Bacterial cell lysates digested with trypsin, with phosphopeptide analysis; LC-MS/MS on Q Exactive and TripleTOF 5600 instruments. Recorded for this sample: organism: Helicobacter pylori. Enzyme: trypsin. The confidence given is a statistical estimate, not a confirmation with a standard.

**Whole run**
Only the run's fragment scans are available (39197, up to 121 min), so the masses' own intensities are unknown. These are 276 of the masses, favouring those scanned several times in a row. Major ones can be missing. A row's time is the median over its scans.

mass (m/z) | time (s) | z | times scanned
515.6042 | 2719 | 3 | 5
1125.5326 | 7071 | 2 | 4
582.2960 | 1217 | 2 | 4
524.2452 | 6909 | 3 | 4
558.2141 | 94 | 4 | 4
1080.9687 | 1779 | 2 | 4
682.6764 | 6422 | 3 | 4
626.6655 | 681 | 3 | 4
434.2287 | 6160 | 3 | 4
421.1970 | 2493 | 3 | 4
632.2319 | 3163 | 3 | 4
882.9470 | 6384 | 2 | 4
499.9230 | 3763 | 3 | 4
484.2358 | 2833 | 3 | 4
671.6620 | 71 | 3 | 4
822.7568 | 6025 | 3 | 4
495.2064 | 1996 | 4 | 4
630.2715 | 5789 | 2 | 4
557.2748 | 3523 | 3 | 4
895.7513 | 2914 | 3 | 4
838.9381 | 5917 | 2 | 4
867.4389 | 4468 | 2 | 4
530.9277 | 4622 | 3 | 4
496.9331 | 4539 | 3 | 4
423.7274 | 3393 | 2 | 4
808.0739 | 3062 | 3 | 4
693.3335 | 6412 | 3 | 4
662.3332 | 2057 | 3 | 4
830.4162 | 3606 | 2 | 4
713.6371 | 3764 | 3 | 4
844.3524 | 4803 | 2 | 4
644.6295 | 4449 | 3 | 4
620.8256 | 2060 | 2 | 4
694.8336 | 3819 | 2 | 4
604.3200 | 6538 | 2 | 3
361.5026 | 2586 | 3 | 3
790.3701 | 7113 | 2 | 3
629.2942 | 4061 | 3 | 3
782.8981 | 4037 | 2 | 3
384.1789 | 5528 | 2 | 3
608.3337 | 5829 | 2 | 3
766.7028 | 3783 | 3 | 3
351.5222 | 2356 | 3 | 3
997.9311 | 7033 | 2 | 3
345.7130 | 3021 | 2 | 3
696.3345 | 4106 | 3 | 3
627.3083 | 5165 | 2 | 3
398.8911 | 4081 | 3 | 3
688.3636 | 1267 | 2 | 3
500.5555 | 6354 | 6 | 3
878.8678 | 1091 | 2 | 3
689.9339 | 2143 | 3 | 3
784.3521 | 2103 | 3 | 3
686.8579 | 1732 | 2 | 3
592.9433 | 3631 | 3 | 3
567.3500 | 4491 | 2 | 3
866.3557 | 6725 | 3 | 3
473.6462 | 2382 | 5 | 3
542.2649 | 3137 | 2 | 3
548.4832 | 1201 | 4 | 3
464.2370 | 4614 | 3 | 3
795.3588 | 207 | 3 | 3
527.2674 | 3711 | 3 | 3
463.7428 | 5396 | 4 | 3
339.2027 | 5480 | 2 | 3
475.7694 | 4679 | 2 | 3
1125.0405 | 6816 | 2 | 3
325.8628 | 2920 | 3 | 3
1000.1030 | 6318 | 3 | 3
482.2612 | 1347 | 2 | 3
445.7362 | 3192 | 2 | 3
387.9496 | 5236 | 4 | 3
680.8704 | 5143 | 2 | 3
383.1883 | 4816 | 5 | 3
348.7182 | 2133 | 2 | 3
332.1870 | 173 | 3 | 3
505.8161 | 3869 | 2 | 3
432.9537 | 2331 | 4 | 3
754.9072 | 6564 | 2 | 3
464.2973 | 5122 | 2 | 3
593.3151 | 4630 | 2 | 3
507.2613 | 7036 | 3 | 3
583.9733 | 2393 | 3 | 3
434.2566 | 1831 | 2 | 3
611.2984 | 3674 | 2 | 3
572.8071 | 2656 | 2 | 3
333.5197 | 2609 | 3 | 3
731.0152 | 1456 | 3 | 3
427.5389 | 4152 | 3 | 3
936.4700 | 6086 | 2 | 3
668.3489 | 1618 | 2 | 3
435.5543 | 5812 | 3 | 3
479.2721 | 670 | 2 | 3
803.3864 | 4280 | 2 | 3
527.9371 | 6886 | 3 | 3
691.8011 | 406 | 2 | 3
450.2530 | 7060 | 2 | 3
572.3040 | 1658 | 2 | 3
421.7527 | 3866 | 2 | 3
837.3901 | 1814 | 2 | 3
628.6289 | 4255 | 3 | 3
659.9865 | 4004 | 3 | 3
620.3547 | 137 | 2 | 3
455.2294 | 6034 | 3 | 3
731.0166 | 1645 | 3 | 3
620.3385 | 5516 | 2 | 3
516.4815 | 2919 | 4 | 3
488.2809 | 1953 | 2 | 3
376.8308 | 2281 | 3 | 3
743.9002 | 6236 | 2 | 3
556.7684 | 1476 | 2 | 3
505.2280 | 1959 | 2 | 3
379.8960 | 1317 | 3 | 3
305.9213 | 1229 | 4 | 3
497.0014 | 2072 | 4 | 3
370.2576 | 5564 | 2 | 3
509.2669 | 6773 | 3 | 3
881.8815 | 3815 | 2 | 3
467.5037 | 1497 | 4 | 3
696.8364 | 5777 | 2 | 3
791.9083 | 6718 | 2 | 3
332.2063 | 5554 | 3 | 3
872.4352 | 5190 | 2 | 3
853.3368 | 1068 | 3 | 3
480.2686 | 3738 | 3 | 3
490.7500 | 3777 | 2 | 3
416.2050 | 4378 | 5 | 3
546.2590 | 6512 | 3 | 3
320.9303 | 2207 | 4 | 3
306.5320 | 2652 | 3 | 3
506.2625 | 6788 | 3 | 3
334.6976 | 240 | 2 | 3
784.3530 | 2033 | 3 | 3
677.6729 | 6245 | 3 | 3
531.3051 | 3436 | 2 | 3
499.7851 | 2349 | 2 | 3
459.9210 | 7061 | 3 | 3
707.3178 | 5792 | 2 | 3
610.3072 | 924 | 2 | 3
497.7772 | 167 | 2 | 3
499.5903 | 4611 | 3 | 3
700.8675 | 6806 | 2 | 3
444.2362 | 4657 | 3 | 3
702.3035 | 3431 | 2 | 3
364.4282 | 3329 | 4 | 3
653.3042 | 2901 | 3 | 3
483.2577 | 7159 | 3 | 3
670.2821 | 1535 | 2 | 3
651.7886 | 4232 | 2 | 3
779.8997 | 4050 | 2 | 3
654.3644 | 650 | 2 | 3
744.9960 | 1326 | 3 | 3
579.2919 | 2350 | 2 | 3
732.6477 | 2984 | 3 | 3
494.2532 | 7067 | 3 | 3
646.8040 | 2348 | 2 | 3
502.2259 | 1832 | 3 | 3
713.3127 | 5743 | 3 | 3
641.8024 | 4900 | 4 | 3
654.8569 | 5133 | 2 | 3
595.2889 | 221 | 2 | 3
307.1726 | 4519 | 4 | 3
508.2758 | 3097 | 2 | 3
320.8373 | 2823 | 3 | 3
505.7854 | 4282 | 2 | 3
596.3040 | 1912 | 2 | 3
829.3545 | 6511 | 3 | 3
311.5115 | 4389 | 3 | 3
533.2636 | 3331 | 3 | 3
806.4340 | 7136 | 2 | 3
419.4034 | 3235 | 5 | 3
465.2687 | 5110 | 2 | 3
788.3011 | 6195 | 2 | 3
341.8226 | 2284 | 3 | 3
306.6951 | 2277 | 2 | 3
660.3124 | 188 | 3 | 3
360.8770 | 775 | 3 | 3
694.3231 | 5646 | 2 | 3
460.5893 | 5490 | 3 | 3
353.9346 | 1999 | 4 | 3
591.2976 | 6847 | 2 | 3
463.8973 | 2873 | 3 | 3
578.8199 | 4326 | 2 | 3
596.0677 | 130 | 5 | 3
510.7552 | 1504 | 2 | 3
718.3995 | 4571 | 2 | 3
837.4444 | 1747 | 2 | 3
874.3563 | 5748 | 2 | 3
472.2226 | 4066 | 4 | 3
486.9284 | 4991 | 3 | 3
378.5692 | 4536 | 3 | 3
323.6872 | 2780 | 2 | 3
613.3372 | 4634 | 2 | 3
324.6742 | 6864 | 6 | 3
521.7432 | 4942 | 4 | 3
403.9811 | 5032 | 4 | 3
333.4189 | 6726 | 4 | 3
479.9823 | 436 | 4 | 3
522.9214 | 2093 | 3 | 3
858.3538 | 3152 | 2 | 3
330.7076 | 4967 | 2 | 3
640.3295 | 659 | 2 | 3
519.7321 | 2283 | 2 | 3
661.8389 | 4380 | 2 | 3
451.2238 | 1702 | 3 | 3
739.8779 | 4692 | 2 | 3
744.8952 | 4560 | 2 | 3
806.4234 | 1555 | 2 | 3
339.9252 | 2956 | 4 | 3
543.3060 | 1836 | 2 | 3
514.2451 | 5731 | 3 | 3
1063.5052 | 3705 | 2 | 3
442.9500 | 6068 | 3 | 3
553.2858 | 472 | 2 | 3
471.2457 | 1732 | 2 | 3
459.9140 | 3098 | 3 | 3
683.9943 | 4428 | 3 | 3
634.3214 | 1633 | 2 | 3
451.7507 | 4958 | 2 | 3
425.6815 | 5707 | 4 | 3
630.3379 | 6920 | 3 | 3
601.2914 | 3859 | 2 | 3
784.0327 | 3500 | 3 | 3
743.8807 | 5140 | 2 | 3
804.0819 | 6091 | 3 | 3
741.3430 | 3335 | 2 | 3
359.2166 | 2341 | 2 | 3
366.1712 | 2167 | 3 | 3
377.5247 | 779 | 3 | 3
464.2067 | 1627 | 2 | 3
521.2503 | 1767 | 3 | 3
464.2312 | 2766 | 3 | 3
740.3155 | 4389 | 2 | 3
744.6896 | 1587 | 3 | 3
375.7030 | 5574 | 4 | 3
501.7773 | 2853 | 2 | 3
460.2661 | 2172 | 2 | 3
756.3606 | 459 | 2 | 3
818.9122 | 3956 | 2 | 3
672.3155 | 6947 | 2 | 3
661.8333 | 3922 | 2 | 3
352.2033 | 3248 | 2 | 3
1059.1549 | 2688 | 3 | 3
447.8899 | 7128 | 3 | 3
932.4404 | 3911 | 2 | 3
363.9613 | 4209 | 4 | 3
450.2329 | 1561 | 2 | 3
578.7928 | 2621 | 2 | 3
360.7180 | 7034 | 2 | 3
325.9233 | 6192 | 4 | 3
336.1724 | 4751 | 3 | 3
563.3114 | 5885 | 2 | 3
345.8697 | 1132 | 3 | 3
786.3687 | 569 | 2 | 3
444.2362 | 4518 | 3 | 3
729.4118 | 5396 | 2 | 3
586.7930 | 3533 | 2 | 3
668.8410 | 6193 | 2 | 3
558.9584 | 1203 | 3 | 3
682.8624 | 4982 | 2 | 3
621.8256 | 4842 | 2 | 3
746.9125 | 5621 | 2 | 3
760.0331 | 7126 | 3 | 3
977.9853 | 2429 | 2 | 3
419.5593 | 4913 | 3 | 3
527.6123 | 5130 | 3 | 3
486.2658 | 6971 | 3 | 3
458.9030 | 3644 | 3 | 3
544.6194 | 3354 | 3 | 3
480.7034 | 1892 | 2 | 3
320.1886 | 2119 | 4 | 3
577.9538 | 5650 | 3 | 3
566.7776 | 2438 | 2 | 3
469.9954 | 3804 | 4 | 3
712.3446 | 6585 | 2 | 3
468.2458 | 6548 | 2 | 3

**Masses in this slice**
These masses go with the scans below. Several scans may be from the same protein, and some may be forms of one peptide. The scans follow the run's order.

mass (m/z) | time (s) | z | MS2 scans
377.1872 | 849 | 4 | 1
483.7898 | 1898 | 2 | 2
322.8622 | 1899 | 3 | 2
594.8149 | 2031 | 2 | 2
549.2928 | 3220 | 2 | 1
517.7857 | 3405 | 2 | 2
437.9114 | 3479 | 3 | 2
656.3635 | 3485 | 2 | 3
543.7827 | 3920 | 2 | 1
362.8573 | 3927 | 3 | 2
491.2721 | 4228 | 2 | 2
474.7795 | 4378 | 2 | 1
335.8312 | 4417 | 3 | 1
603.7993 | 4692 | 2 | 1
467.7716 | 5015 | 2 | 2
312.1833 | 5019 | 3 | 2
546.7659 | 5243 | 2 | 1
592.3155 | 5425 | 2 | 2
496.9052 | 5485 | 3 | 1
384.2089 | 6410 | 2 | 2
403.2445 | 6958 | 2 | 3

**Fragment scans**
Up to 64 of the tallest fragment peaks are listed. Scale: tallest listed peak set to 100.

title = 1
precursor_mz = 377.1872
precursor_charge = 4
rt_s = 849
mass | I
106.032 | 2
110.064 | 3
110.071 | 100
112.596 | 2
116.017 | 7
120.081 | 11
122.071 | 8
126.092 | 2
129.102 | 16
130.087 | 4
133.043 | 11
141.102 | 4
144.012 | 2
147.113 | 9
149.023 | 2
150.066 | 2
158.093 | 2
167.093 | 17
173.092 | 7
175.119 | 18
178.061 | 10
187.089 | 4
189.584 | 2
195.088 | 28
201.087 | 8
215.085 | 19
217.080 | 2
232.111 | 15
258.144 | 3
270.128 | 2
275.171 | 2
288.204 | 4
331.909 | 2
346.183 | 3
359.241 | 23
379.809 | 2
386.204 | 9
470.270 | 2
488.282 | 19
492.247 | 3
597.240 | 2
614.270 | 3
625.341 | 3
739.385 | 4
Interpretation: C[+57.0215]VGHAEINHEALR, moderate, 70%; else C[+57.0215]VGHAEINHEAIR, very low, 25%
Peak labels, taking the likeliest candidate:
- y1 +R, 175.119
- y2 +L, 288.204
- y3 +A, 359.241
- y4 +E, 488.282
- y5 +H, 625.341
- y6 +N, 739.385
- y1-NH3, 158.093
- y4-H2O, 470.270
- a1, 133.043
- a2, 232.111
- internal GH-CO, 167.093
- internal AE-CO, 173.092
- internal GH, 195.088
- internal AE, 201.087
- Imm-H, 110.071

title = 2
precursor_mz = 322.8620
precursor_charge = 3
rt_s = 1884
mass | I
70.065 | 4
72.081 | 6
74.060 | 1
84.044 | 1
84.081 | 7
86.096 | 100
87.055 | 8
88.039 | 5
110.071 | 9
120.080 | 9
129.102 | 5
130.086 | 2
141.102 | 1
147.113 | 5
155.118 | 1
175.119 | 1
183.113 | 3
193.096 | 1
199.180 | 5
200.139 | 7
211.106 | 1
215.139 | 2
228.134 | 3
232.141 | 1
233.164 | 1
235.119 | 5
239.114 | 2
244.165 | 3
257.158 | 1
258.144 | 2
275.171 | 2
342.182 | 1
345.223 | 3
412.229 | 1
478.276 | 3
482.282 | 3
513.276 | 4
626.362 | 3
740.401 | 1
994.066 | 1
Interpretation: LLNLTHQK, very high, 99%
Peak labels:
- y1 +K, 147.113
- y1++, 74.060
- y2 +Q, 275.171
- y3 +H, 412.229
- y4 +T, 513.276
- y5 +L, 626.362
- y6 +N, 740.401
- y1-H2O, 129.102
- y1-NH3, 130.086
- y2-H2O, 257.158
- y2-NH3, 258.144
- a2, 199.180
- internal LN-CO, 200.139
- internal LT, 215.139
- internal LN, 228.134
- internal TH, 239.114
- Imm-Q-NH3, 84.044
- Imm-K-NH3, 84.081
- Imm-L/I, 86.096
- Imm-N, 87.055
- Imm-H, 110.071

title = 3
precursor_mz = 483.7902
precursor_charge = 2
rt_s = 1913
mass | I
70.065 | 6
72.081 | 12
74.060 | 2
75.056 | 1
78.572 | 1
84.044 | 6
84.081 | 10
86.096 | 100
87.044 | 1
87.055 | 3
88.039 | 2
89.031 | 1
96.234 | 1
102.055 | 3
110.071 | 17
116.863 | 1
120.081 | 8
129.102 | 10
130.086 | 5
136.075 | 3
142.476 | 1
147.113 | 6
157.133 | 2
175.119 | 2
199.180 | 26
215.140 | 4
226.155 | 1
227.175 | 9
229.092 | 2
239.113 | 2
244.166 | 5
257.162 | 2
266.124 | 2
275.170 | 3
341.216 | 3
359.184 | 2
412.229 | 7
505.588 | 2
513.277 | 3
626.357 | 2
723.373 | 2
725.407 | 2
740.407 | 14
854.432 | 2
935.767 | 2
The same neutral mass as scan 2, at another charge and at about the same time. Recurring here: scan 2's y1, y2, y3, y4, y5 and y6.
Interpretation: LLNLTHQK, very high, 99%
Peak labels:
- y1 +K, 147.113
- y2 +Q, 275.170
- y3 +H, 412.229
- y4 +T, 513.277
- y5 +L, 626.357
- y6 +N, 740.407
- b2 +LL, 227.175
- b3 +N, 341.216
- y1-H2O, 129.102
- y1-NH3, 130.086
- y2-H2O, 257.162
- y6-NH3, 723.373
- a2, 199.180
- internal LT, 215.140
- internal TH, 239.113
- internal HQ, 266.124
- Imm-T, 74.060
- Imm-Q-NH3, 84.044
- Imm-K-NH3, 84.081
- Imm-L/I, 86.096
- Imm-N, 87.055
- Imm-H, 110.071

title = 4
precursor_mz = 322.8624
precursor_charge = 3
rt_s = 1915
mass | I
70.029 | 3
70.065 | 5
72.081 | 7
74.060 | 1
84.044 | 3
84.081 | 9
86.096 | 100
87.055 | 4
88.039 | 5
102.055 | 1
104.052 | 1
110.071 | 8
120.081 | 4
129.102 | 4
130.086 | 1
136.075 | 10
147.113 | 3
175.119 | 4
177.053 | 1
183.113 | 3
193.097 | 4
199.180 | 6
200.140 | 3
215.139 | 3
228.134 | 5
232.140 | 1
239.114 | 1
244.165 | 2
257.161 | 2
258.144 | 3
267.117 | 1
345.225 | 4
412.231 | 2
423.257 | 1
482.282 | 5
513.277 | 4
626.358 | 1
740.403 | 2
The same neutral mass as scan 3, at another charge and at about the same time. Shared peaks include that scan's y1, y3, y4, y5 and y6.
Interpretation: LLNLTHQK, very high, 99%
Peak labels:
- y1 +K, 147.113
- y1++, 74.060
- y3 +HQ, 412.231
- y4 +T, 513.277
- y5 +L, 626.358
- y6 +N, 740.403
- y1-H2O, 129.102
- y1-NH3, 130.086
- y2-H2O, 257.161
- y2-NH3, 258.144
- a2, 199.180
- internal LN-CO, 200.140
- internal LT, 215.139
- internal LN, 228.134
- internal TH, 239.114
- Imm-Q-NH3, 84.044
- Imm-K-NH3, 84.081
- Imm-L/I, 86.096
- Imm-N, 87.055
- Imm-H, 110.071

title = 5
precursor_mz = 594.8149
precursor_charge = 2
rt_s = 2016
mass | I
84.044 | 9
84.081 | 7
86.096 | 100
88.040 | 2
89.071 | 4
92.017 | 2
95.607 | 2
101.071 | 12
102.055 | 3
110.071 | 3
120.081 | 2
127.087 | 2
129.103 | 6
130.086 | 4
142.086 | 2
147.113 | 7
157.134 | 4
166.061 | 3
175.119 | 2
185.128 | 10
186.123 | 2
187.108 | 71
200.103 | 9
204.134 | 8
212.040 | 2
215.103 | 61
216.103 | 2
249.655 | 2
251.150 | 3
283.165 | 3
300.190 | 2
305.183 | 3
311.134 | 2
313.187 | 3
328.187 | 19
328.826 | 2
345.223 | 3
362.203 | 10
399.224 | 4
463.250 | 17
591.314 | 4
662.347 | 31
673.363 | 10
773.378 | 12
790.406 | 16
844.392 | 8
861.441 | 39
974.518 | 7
Interpretation: DVIAQAQTGTGK, very high, 99%
Peak labels:
- y1 +K, 147.113
- y2 +G, 204.134
- y3 +T, 305.183
- y4 +G, 362.203
- y5 +T, 463.250
- y6 +Q, 591.314
- y7 +A, 662.347
- y8 +Q, 790.406
- y9 +A, 861.441
- y10 +I, 974.518
- b2 +DV, 215.103
- b3 +I, 328.187
- b4 +A, 399.224
- y1-H2O, 129.103
- y1-NH3, 130.086
- y2-H2O, 186.123
- y8-NH3, 773.378
- a1, 88.040
- a2, 187.108
- a3, 300.190
- internal IA-CO, 157.134
- internal IA, 185.128
- internal AQ, 200.103
- internal IAQ, 313.187
- Imm-Q-NH3, 84.044
- Imm-K-NH3, 84.081
- Imm-L/I, 86.096
- Imm-Q, 101.071

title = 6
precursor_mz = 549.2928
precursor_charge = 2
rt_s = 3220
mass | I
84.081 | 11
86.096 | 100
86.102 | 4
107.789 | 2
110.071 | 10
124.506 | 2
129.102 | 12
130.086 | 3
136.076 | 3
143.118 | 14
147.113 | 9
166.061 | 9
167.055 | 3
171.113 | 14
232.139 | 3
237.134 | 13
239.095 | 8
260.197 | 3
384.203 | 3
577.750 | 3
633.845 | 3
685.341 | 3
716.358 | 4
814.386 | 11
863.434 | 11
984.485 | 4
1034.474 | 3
Interpretation: LGLEQC[+57.0215]HLK, very high, 99%
Peak labels:
- y1 +K, 147.113
- y2 +L, 260.197
- y5 +QC[+57.0215]H, 685.341
- y6 +E, 814.386
- y8 +GL, 984.485
- b2 +LG, 171.113
- y1-H2O, 129.102
- y1-NH3, 130.086
- a2, 143.118
- Imm-K-NH3, 84.081
- Imm-L/I, 86.096
- Imm-H, 110.071

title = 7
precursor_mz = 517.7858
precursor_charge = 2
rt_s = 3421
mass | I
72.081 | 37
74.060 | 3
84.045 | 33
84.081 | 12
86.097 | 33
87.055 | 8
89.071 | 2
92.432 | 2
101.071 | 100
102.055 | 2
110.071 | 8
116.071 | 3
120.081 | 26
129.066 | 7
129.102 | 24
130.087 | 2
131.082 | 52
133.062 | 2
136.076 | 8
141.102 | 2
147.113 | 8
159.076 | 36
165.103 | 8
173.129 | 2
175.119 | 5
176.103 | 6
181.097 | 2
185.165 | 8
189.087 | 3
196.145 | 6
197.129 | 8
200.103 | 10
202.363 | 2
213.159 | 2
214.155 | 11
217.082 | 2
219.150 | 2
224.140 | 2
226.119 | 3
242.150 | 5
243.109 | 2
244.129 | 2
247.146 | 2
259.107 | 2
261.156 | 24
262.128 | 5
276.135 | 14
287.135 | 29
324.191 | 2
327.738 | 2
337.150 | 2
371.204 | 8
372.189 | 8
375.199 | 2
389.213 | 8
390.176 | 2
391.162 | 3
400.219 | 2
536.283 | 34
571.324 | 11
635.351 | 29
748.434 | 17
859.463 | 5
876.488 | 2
Interpretation: SAQIVFQNK, very high, 99%
Peak labels:
- y1 +K, 147.113
- y2 +N, 261.156
- y3 +Q, 389.213
- y4 +F, 536.283
- y5 +V, 635.351
- y6 +I, 748.434
- y7 +Q, 876.488
- b2 +SA, 159.076
- b3 +Q, 287.135
- b4 +I, 400.219
- y1-H2O, 129.102
- y1-NH3, 130.087
- y2-NH3, 244.129
- y3-H2O, 371.204
- y3-NH3, 372.189
- y7-NH3, 859.463
- a2, 131.082
- internal IV-CO, 185.165
- internal AQ, 200.103
- internal IV, 213.159
- internal QI-CO, 214.155
- internal VF-CO, 219.150
- internal QI, 242.150
- internal QN, 243.109
- internal VF, 247.146
- internal FQ, 276.135
- internal FQN, 390.176
- Imm-V, 72.081
- Imm-Q-NH3, 84.045
- Imm-K-NH3, 84.081
- Imm-L/I, 86.097
- Imm-N, 87.055
- Imm-Q, 101.071
- Imm-F, 120.081

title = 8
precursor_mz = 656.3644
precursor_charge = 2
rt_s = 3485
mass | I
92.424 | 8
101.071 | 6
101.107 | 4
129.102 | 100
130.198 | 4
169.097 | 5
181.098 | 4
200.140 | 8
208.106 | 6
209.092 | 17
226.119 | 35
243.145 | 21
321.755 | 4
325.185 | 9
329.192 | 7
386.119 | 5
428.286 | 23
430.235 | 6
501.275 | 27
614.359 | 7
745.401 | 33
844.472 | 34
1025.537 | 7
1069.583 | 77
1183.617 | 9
Interpretation: KNPQVMIATPGR, very high, 99%
Peak labels:
- y3 +PGR, 329.192
- y4 +T, 430.235
- y5 +A, 501.275
- y6 +I, 614.359
- y7 +M, 745.401
- y8 +V, 844.472
- y10 +PQ, 1069.583
- y11 +N, 1183.617
- b2 +KN, 243.145
- b2-NH3, 226.119
- a1, 101.107
- internal PQV, 325.185
- Imm-Q, 101.071

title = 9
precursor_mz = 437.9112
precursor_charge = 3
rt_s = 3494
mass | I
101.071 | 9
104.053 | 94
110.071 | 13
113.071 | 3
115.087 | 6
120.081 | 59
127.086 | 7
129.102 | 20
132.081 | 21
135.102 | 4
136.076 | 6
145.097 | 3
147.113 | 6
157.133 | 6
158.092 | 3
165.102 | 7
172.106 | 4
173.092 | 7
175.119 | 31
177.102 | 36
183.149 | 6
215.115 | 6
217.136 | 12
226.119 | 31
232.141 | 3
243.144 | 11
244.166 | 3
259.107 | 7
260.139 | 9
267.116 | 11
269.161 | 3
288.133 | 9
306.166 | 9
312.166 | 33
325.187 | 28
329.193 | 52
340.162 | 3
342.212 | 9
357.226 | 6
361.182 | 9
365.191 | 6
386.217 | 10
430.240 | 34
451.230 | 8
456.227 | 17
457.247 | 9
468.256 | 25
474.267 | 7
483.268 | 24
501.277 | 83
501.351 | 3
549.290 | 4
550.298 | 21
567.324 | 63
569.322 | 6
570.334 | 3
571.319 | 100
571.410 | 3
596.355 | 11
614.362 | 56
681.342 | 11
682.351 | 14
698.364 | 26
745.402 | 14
The same neutral mass as scan 8, at another charge and at about the same time. Shared peaks include that scan's b2, y3, y4, y5, y6 and y7.
Interpretation: KNPQVMIATPGR, very high, 99%
Peak labels:
- y1 +R, 175.119
- y2 +G, 232.141
- y3 +P, 329.193
- y3++, 165.102
- y4 +T, 430.240
- y5 +A, 501.277
- y6 +I, 614.362
- y7 +M, 745.402
- b2 +KN, 243.144
- b4 +PQ, 468.256
- b5 +V, 567.324
- b6 +M, 698.364
- y1-NH3, 158.092
- y2-NH3, 215.115
- y3-NH3, 312.166
- y5-H2O, 483.268
- y6-H2O, 596.355
- b2-NH3, 226.119
- b2-H2O++, 113.071
- b4-NH3, 451.230
- b5-NH3, 550.298
- b6-NH3, 681.342
- internal AT-CO, 145.097
- internal AT, 173.092
- internal PQV, 325.187
- internal NPQ, 340.162
- internal PQVM, 456.227
- Imm-Q, 101.071
- Imm-M, 104.053

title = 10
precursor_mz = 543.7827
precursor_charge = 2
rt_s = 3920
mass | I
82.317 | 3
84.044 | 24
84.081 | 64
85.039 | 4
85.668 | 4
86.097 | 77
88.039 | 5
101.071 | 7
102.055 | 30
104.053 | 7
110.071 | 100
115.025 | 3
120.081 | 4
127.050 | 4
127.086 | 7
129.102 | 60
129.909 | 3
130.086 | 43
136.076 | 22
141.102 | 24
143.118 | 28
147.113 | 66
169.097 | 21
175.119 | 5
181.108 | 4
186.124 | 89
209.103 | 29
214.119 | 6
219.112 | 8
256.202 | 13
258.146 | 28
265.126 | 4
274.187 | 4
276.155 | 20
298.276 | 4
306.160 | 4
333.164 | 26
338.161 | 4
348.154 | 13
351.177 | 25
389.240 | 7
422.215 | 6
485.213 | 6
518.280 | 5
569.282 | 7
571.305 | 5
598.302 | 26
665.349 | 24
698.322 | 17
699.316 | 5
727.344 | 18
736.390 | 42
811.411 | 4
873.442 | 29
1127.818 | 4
Interpretation: NVHAFEIEK, very high, 99%
Peak labels:
- y1 +K, 147.113
- y2 +E, 276.155
- y3 +I, 389.240
- y4 +E, 518.280
- y5 +F, 665.349
- y6 +A, 736.390
- y7 +H, 873.442
- b2 +NV, 214.119
- b3 +H, 351.177
- b4 +A, 422.215
- b5 +F, 569.282
- b6 +E, 698.322
- b7 +I, 811.411
- y1-H2O, 129.102
- y1-NH3, 130.086
- y2-H2O, 258.146
- b3-H2O, 333.164
- a2, 186.124
- internal HA-CO, 181.108
- internal HA, 209.103
- internal AF, 219.112
- internal AFE, 348.154
- internal HAFE, 485.213
- Imm-E-H2O, 84.044
- Imm-K-NH3, 84.081
- Imm-L/I, 86.097
- Imm-E, 102.055
- Imm-H, 110.071
- Imm-F, 120.081

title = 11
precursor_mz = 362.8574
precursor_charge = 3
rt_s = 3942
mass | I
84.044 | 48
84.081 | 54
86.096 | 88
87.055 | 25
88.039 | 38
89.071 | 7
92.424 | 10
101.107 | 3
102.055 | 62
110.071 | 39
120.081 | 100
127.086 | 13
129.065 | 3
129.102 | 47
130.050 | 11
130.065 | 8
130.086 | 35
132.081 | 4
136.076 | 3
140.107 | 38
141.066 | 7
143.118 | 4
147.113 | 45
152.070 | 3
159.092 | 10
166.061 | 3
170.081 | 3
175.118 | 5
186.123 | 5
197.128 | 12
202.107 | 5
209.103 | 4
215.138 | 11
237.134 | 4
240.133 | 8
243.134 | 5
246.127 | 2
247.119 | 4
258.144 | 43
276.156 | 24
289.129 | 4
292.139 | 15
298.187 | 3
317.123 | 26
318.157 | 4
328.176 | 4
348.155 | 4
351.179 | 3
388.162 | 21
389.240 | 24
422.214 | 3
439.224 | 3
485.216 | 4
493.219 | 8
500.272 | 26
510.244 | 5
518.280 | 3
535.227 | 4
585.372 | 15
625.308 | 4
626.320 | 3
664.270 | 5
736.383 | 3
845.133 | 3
Same neutral mass as scan 10, in a different charge state and at about the same time. Shared peaks include that scan's b3, b4, y1, y2, y3, y4 and y6.
Interpretation: NVHAFEIEK, very high, 99%
Peak labels:
- y1 +K, 147.113
- y2 +E, 276.156
- y3 +I, 389.240
- y4 +E, 518.280
- y6 +AF, 736.383
- b3 +NVH, 351.179
- b4 +A, 422.214
- y1-H2O, 129.102
- y1-NH3, 130.086
- y2-H2O, 258.144
- y4-H2O, 500.272
- a1, 87.055
- a2, 186.123
- internal HA, 209.103
- internal EI-CO, 215.138
- internal VH, 237.134
- internal EI, 243.134
- internal AFE, 348.155
- internal HAFE, 485.216
- Imm-E-H2O, 84.044
- Imm-K-NH3, 84.081
- Imm-L/I, 86.096
- Imm-K, 101.107
- Imm-E, 102.055
- Imm-H, 110.071
- Imm-F, 120.081

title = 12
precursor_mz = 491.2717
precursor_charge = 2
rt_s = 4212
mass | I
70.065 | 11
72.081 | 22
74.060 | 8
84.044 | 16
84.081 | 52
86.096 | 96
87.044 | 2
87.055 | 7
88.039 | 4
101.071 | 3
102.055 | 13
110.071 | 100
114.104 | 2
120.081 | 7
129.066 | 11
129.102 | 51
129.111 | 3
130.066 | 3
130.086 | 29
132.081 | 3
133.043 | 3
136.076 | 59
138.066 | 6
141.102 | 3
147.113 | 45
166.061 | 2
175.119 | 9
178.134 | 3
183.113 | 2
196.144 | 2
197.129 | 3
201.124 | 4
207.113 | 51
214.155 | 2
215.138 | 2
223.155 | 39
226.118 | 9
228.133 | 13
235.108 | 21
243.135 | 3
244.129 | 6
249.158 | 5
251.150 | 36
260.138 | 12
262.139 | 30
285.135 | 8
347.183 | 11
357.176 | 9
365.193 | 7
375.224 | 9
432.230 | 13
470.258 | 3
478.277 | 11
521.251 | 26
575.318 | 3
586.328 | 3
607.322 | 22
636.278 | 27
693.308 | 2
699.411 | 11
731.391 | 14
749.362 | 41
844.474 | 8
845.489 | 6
Interpretation: HLNLEIDK, very high, 99%
Peak labels:
- y1 +K, 147.113
- y2 +D, 262.139
- y3 +I, 375.224
- y6 +NLE, 731.391
- y7 +L, 844.474
- b2 +HL, 251.150
- b3 +N, 365.193
- b4 +L, 478.277
- b5 +E, 607.322
- y1-H2O, 129.102
- y1-NH3, 130.086
- y2-H2O, 244.129
- b3-H2O, 347.183
- a2, 223.155
- internal LE-CO, 215.138
- internal LN, 228.133
- internal LE, 243.135
- internal NLE, 357.176
- internal LNLE, 470.258
- Imm-E-H2O, 84.044
- Imm-K-NH3, 84.081
- Imm-L/I, 86.096
- Imm-N, 87.055
- Imm-D, 88.039
- Imm-E, 102.055
- Imm-H, 110.071

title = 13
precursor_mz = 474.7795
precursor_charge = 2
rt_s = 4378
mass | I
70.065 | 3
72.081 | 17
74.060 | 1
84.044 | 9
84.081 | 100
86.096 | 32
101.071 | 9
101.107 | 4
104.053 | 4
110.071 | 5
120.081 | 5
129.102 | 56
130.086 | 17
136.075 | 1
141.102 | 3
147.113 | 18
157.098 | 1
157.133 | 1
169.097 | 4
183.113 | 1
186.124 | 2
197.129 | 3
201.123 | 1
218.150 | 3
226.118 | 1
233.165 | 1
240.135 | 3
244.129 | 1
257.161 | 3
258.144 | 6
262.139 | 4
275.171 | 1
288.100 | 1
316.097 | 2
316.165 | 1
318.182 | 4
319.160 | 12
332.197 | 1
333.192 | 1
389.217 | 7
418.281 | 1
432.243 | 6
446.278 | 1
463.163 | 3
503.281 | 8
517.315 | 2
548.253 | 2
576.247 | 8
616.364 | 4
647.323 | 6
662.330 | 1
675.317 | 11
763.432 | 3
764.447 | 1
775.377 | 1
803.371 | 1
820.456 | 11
Interpretation: KGFIAIGDK, very high, 99%
Peak labels:
- y1 +K, 147.113
- y2 +D, 262.139
- y3 +G, 319.160
- y4 +I, 432.243
- y5 +A, 503.281
- y6 +I, 616.364
- y7 +F, 763.432
- y8 +G, 820.456
- b2 +KG, 186.124
- b3 +F, 333.192
- b4 +I, 446.278
- b5 +A, 517.315
- y1-H2O, 129.102
- y1-NH3, 130.086
- y2-H2O, 244.129
- b2-NH3, 169.097
- b3-NH3, 316.165
- a1, 101.107
- a4, 418.281
- internal GFI, 318.182
- internal FIA, 332.197
- internal GFIA, 389.217
- Imm-K-NH3, 84.081
- Imm-L/I, 86.096
- Imm-F, 120.081

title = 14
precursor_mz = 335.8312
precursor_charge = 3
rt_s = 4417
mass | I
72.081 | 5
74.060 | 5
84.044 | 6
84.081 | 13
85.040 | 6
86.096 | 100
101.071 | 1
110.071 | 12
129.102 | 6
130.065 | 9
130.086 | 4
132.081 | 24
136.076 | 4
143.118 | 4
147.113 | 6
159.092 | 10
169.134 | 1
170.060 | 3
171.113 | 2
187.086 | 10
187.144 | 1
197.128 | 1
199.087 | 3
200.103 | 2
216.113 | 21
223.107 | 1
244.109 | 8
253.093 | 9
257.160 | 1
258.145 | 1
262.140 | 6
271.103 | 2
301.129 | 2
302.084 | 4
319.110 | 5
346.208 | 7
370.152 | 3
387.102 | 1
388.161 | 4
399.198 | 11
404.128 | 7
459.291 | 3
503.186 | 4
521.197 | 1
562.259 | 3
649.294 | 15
Interpretation: LGWSYHDK, very high, 99%
Peak labels:
- y1 +K, 147.113
- y1++, 74.060
- y2 +D, 262.140
- y3 +H, 399.198
- y3++, 200.103
- y4 +Y, 562.259
- y5 +S, 649.294
- b2 +LG, 171.113
- y1-H2O, 129.102
- y1-NH3, 130.086
- a2, 143.118
- internal GW-CO, 216.113
- internal GW, 244.109
- internal HD, 253.093
- internal YH, 301.129
- internal SYH-H2O, 370.152
- internal SYH, 388.161
- internal SYHD, 503.186
- Imm-K-NH3, 84.081
- Imm-L/I, 86.096
- Imm-H, 110.071
- Imm-Y, 136.076
- Imm-W, 159.092

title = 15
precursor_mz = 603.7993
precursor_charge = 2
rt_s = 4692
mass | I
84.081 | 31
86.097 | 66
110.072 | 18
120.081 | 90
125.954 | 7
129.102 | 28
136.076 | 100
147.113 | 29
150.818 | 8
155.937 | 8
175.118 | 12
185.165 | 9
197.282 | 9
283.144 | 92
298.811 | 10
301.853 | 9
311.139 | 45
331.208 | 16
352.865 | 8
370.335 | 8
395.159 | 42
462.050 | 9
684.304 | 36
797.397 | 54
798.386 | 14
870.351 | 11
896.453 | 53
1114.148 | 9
Interpretation: FYVINEHER, high, 95%
Peak labels:
- y1 +R, 175.118
- y5, 684.304
- y7 +VI, 896.453
- b2 +FY, 311.139
- a2, 283.144
- Imm-L/I, 86.097
- Imm-H, 110.072
- Imm-F, 120.081
- Imm-Y, 136.076

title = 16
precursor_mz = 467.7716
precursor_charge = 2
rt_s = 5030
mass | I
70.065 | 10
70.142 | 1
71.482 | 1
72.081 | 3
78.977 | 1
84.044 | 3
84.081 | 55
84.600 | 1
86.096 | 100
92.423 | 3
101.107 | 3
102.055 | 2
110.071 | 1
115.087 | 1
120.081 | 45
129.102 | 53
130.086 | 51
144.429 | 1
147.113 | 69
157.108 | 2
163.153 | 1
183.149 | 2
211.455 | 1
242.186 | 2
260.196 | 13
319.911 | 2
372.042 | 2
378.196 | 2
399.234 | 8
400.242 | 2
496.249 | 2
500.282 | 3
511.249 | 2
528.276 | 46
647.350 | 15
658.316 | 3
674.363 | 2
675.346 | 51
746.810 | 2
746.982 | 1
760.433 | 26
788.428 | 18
Interpretation: RIEEFLK, high, 85%
Peak labels:
- y1 +K, 147.113
- y2 +L, 260.196
- b3 +RIE, 399.234
- b4 +E, 528.276
- b5 +F, 675.346
- b6 +L, 788.428
- y1-H2O, 129.102
- y1-NH3, 130.086
- y2-H2O, 242.186
- b4-NH3, 511.249
- b5-NH3, 658.316
- a4, 500.282
- a5, 647.350
- a6, 760.433
- Imm-E-H2O, 84.044
- Imm-K-NH3, 84.081
- Imm-L/I, 86.096
- Imm-K, 101.107
- Imm-E, 102.055
- Imm-F, 120.081

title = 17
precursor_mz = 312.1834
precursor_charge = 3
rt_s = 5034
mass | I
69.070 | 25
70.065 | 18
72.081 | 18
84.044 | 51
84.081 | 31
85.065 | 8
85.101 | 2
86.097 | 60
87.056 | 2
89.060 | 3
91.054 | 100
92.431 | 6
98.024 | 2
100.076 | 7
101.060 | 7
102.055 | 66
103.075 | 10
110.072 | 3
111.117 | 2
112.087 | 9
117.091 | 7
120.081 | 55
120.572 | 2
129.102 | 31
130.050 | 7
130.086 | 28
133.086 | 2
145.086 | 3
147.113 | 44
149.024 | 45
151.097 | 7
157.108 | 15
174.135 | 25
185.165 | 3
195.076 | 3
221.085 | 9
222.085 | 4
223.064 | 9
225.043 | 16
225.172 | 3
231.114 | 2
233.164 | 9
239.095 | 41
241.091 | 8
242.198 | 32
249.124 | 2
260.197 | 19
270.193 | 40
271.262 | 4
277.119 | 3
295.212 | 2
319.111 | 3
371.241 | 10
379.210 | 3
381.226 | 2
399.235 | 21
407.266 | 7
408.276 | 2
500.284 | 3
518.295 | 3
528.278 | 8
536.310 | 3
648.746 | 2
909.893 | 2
Same neutral mass as scan 16, at another charge and at about the same time. Recurring here: that scan's b3, b4, y1 and y2.
Interpretation: RIEEFLK, very high, 99%
Peak labels:
- y1 +K, 147.113
- y2 +L, 260.197
- y3 +F, 407.266
- y4 +E, 536.310
- b2 +RI, 270.193
- b3 +E, 399.235
- b4 +E, 528.278
- y1-H2O, 129.102
- y1-NH3, 130.086
- y4-H2O, 518.295
- b3-H2O, 381.226
- a2, 242.198
- a3, 371.241
- a4, 500.284
- Imm-E-H2O, 84.044
- Imm-K-NH3, 84.081
- Imm-L/I, 86.097
- Imm-E, 102.055
- Imm-R-NH3, 112.087
- Imm-F, 120.081

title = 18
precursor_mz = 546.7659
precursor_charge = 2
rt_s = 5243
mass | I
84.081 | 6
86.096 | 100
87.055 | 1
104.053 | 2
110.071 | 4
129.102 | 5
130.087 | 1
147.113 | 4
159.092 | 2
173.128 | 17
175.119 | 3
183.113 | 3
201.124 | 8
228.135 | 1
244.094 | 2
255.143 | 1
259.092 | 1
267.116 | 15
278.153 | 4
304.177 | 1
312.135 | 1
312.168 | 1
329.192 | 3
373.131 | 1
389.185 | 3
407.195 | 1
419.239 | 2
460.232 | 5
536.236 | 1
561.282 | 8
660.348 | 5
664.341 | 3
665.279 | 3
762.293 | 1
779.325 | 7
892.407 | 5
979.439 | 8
Interpretation: ISLNEEEMK, very high, 99%
Peak labels:
- y1 +K, 147.113
- y2 +M, 278.153
- y3 +E, 407.195
- y4 +E, 536.236
- y5 +E, 665.279
- y6 +N, 779.325
- y7 +L, 892.407
- y8 +S, 979.439
- b2 +IS, 201.124
- y1-H2O, 129.102
- y1-NH3, 130.087
- y3-H2O, 389.185
- y6-NH3, 762.293
- b2-H2O, 183.113
- a2, 173.128
- internal LN, 228.135
- internal NE, 244.094
- internal EE, 259.092
- Imm-K-NH3, 84.081
- Imm-L/I, 86.096
- Imm-N, 87.055
- Imm-M, 104.053

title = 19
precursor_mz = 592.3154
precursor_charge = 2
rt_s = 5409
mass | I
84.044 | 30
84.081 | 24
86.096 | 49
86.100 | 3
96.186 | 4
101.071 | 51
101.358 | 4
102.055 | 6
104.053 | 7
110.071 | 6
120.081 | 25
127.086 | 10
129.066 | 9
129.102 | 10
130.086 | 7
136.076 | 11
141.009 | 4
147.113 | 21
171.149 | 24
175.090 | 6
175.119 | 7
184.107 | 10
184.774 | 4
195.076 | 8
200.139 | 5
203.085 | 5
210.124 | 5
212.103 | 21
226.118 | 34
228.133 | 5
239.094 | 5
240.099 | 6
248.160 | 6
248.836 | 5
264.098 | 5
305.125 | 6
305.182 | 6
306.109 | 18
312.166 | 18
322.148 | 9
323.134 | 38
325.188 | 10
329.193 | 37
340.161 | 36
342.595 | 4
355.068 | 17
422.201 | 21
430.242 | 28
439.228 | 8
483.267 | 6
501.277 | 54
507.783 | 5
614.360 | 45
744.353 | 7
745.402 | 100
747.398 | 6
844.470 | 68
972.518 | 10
Against scan 9, the neutral mass is about 128.10 Da lighter. Recurring here: scan 9's y1, y3, y4, y5, y6 and y7. Moved by the same mass: that scan's b4 to 340.161 (b3 here), b5 to 439.228 (b4 here).
Interpretation: NPQVMIATPGR, very high, 99%
Peak labels:
- y1 +R, 175.119
- y3 +PG, 329.193
- y4 +T, 430.242
- y5 +A, 501.277
- y6 +I, 614.360
- y7 +M, 745.402
- y8 +V, 844.470
- b2 +NP, 212.103
- b3 +Q, 340.161
- b4 +V, 439.228
- y5-H2O, 483.267
- b2-NH3, 195.076
- b3-H2O, 322.148
- b3-NH3, 323.134
- b4-NH3, 422.201
- a2, 184.107
- a3, 312.166
- internal QV-CO, 200.139
- internal PQ, 226.118
- internal QV, 228.133
- internal PQV, 325.188
- Imm-Q-NH3, 84.044
- Imm-L/I, 86.096
- Imm-Q, 101.071
- Imm-M, 104.053

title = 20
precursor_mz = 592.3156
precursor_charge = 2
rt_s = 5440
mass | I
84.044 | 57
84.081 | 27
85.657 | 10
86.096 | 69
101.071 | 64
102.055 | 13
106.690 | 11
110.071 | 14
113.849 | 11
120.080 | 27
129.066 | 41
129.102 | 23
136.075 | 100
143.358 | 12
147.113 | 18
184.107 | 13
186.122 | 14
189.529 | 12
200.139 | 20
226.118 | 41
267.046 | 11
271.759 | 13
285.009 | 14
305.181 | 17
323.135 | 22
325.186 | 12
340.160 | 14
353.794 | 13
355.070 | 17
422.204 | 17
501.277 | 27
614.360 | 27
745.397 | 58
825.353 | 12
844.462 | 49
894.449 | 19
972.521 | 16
The same precursor as scan 19. Recurring here: that scan's b3, y5, y6, y7 and y8.
Interpretation: NPQVMIATPGR, very high, 99%
Peak labels:
- y5, 501.277
- y6 +I, 614.360
- y7 +M, 745.397
- y8 +V, 844.462
- y9 +Q, 972.521
- b3 +NPQ, 340.160
- b3-NH3, 323.135
- b4-NH3, 422.204
- a2, 184.107
- internal PQV, 325.186
- Imm-Q-NH3, 84.044
- Imm-L/I, 86.096
- Imm-Q, 101.071

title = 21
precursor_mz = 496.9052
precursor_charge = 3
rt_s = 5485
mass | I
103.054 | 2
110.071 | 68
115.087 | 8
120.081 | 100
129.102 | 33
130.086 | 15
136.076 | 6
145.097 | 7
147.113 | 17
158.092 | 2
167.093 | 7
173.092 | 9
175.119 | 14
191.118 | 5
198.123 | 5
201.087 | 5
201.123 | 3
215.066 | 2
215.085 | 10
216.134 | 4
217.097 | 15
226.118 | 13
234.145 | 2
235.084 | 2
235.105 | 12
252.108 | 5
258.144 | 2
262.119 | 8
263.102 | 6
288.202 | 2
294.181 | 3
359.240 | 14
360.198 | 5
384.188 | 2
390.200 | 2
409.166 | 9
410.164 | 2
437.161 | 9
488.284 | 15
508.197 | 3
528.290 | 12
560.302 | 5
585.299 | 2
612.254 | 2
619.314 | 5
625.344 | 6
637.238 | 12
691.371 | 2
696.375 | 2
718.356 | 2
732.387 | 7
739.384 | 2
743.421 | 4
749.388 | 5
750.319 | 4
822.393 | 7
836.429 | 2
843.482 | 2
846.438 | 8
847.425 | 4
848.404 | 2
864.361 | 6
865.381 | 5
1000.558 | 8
Interpretation: C[+39.9949]VGHAEINHEALR, low, 60%; else C[+39.9949]VGHAEINHEAIR, very low, 10%
Peak labels, taking the likeliest candidate:
- y1 +R, 175.119
- y2 +L, 288.202
- y3 +A, 359.240
- y4 +E, 488.284
- y5 +H, 625.344
- y6 +N, 739.384
- b4, 437.161
- b5 +A, 508.197
- b6 +E, 637.238
- b7 +I, 750.319
- b8 +N, 864.361
- y1-NH3, 158.092
- a2, 215.085
- a4, 409.166
- Imm-H, 110.071

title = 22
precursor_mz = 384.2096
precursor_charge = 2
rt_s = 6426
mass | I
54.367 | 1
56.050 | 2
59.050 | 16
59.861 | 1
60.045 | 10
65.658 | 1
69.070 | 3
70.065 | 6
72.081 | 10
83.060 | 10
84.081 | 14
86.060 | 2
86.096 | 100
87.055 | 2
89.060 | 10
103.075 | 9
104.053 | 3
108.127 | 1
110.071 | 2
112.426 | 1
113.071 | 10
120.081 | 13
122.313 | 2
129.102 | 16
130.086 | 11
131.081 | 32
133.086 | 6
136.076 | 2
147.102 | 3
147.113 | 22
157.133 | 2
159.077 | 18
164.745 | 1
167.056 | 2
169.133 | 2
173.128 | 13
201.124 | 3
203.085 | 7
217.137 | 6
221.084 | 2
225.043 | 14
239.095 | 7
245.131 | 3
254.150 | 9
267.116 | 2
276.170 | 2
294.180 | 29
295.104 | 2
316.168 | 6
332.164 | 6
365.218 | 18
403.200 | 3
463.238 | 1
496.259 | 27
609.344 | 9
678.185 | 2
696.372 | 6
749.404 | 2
Interpretation: ASIMAFK, very high, 99%
Peak labels:
- y1 +K, 147.113
- y2 +F, 294.180
- y3 +A, 365.218
- y4 +M, 496.259
- y5 +I, 609.344
- y6 +S, 696.372
- b2 +AS, 159.077
- b4 +IM, 403.200
- y1-H2O, 129.102
- y1-NH3, 130.086
- y2-H2O, 276.170
- b3-H2O, 254.150
- a2, 131.081
- internal SI-CO, 173.128
- internal SI, 201.124
- internal MA, 203.085
- internal IM-CO, 217.137
- internal IM, 245.131
- internal IMA, 316.168
- internal SIM, 332.164
- internal IMAF, 463.238
- Imm-S, 60.045
- Imm-K-NH3, 84.081
- Imm-L/I, 86.096
- Imm-M, 104.053
- Imm-F, 120.081

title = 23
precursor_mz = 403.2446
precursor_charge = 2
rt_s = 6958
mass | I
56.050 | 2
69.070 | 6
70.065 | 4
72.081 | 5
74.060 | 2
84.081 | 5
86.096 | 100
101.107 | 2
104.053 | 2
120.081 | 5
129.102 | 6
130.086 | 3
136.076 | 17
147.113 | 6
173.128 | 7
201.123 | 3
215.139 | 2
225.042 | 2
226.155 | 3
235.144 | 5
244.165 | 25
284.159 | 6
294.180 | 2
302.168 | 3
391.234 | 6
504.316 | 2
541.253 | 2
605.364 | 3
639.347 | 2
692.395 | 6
Interpretation: ISTLFPK, very high, 99%
Peak labels:
- y1 +K, 147.113
- y2 +P, 244.165
- y3 +F, 391.234
- y4 +L, 504.316
- y5 +T, 605.364
- y6 +S, 692.395
- b2 +IS, 201.123
- b3 +T, 302.168
- y1-H2O, 129.102
- y1-NH3, 130.086
- y2-H2O, 226.155
- y5-H2O++, 294.180
- b3-H2O, 284.159
- a2, 173.128
- internal TL, 215.139
- Imm-P, 70.065
- Imm-T, 74.060
- Imm-K-NH3, 84.081
- Imm-L/I, 86.096
- Imm-K, 101.107
- Imm-F, 120.081

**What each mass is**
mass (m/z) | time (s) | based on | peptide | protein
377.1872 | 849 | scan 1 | C[+57.0215]VGHAEINHEALR (I or L uncertain) | Cytosine-specific methyltransferase (A0A518YHK0)
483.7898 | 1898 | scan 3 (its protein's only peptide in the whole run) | LLNLTHQK | Lipopolysaccharide 1,2-glucosyltransferase (A0A4Y4XEG5) (rests on one peptide)
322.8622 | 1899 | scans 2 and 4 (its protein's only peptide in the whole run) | LLNLTHQK | Lipopolysaccharide 1,2-glucosyltransferase (A0A4Y4XEG5) (rests on one peptide)
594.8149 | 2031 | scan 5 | DVIAQAQTGTGK | rhpA
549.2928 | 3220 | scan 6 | LGLEQC[+57.0215]HLK | Cytosine-specific methyltransferase (A0A518YHK0)
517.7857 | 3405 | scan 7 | SAQIVFQNK | minC
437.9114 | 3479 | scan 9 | KNPQVMIATPGR | rhpA
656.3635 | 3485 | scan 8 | KNPQVMIATPGR | rhpA
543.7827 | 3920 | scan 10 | NVHAFEIEK | minC
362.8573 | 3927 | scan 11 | NVHAFEIEK | minC
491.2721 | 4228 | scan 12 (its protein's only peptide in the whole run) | HLNLEIDK | engB (rests on one peptide)
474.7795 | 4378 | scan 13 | KGFIAIGDK | Peptidylprolyl isomerase (A0A1Q9J8C7)
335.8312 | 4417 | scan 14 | LGWSYHDK | gltX
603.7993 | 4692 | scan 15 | FYVINEHER | rhpA
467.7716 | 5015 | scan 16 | RIEEFLK | gltX
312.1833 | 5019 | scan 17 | RIEEFLK | gltX
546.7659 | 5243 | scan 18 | ISLNEEEMK | Peptidylprolyl isomerase (A0A1Q9J8C7)
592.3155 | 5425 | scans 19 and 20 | NPQVMIATPGR | rhpA
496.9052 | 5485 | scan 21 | C[+39.9949]VGHAEINHEALR (uncertain) | Cytosine-specific methyltransferase (A0A518YHK0), if the peptide is right
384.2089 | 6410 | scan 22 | ASIMAFK | a variant or close relative of rhpA
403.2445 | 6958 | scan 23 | ISTLFPK | a variant or close relative of Peptidylprolyl isomerase (A0A1Q9J8C7)

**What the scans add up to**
- Scans 1 and 6: 2 peptides of Cytosine-specific methyltransferase (CV728_01830, A0A518YHK0). These scans cover residues 12-33 of its 312 residues. Scan 21 may belong here too.
- Scans 5, 8, 9, 15, 19, 20 and 22: 5 peptides of DEAD-box ATP-dependent RNA helicase RhpA (rhpA, O25029) or of its close relatives.
- Scans 7, 10 and 11: 2 peptides of Probable septum site-determining protein MinC (minC, O25693). These scans cover residues 8-16 and 155-163 of its 195 residues.
- Scans 13, 18 and 23: 3 peptides of Peptidylprolyl isomerase (BIZ48_06190, A0A1Q9J8C7) or of its close relatives.
- Scans 14, 16 and 17: 2 peptides of Glutamate--tRNA ligase (gltX, A0AAE7TSF7). These scans cover residues 268-275 and 456-462 of its 463 residues.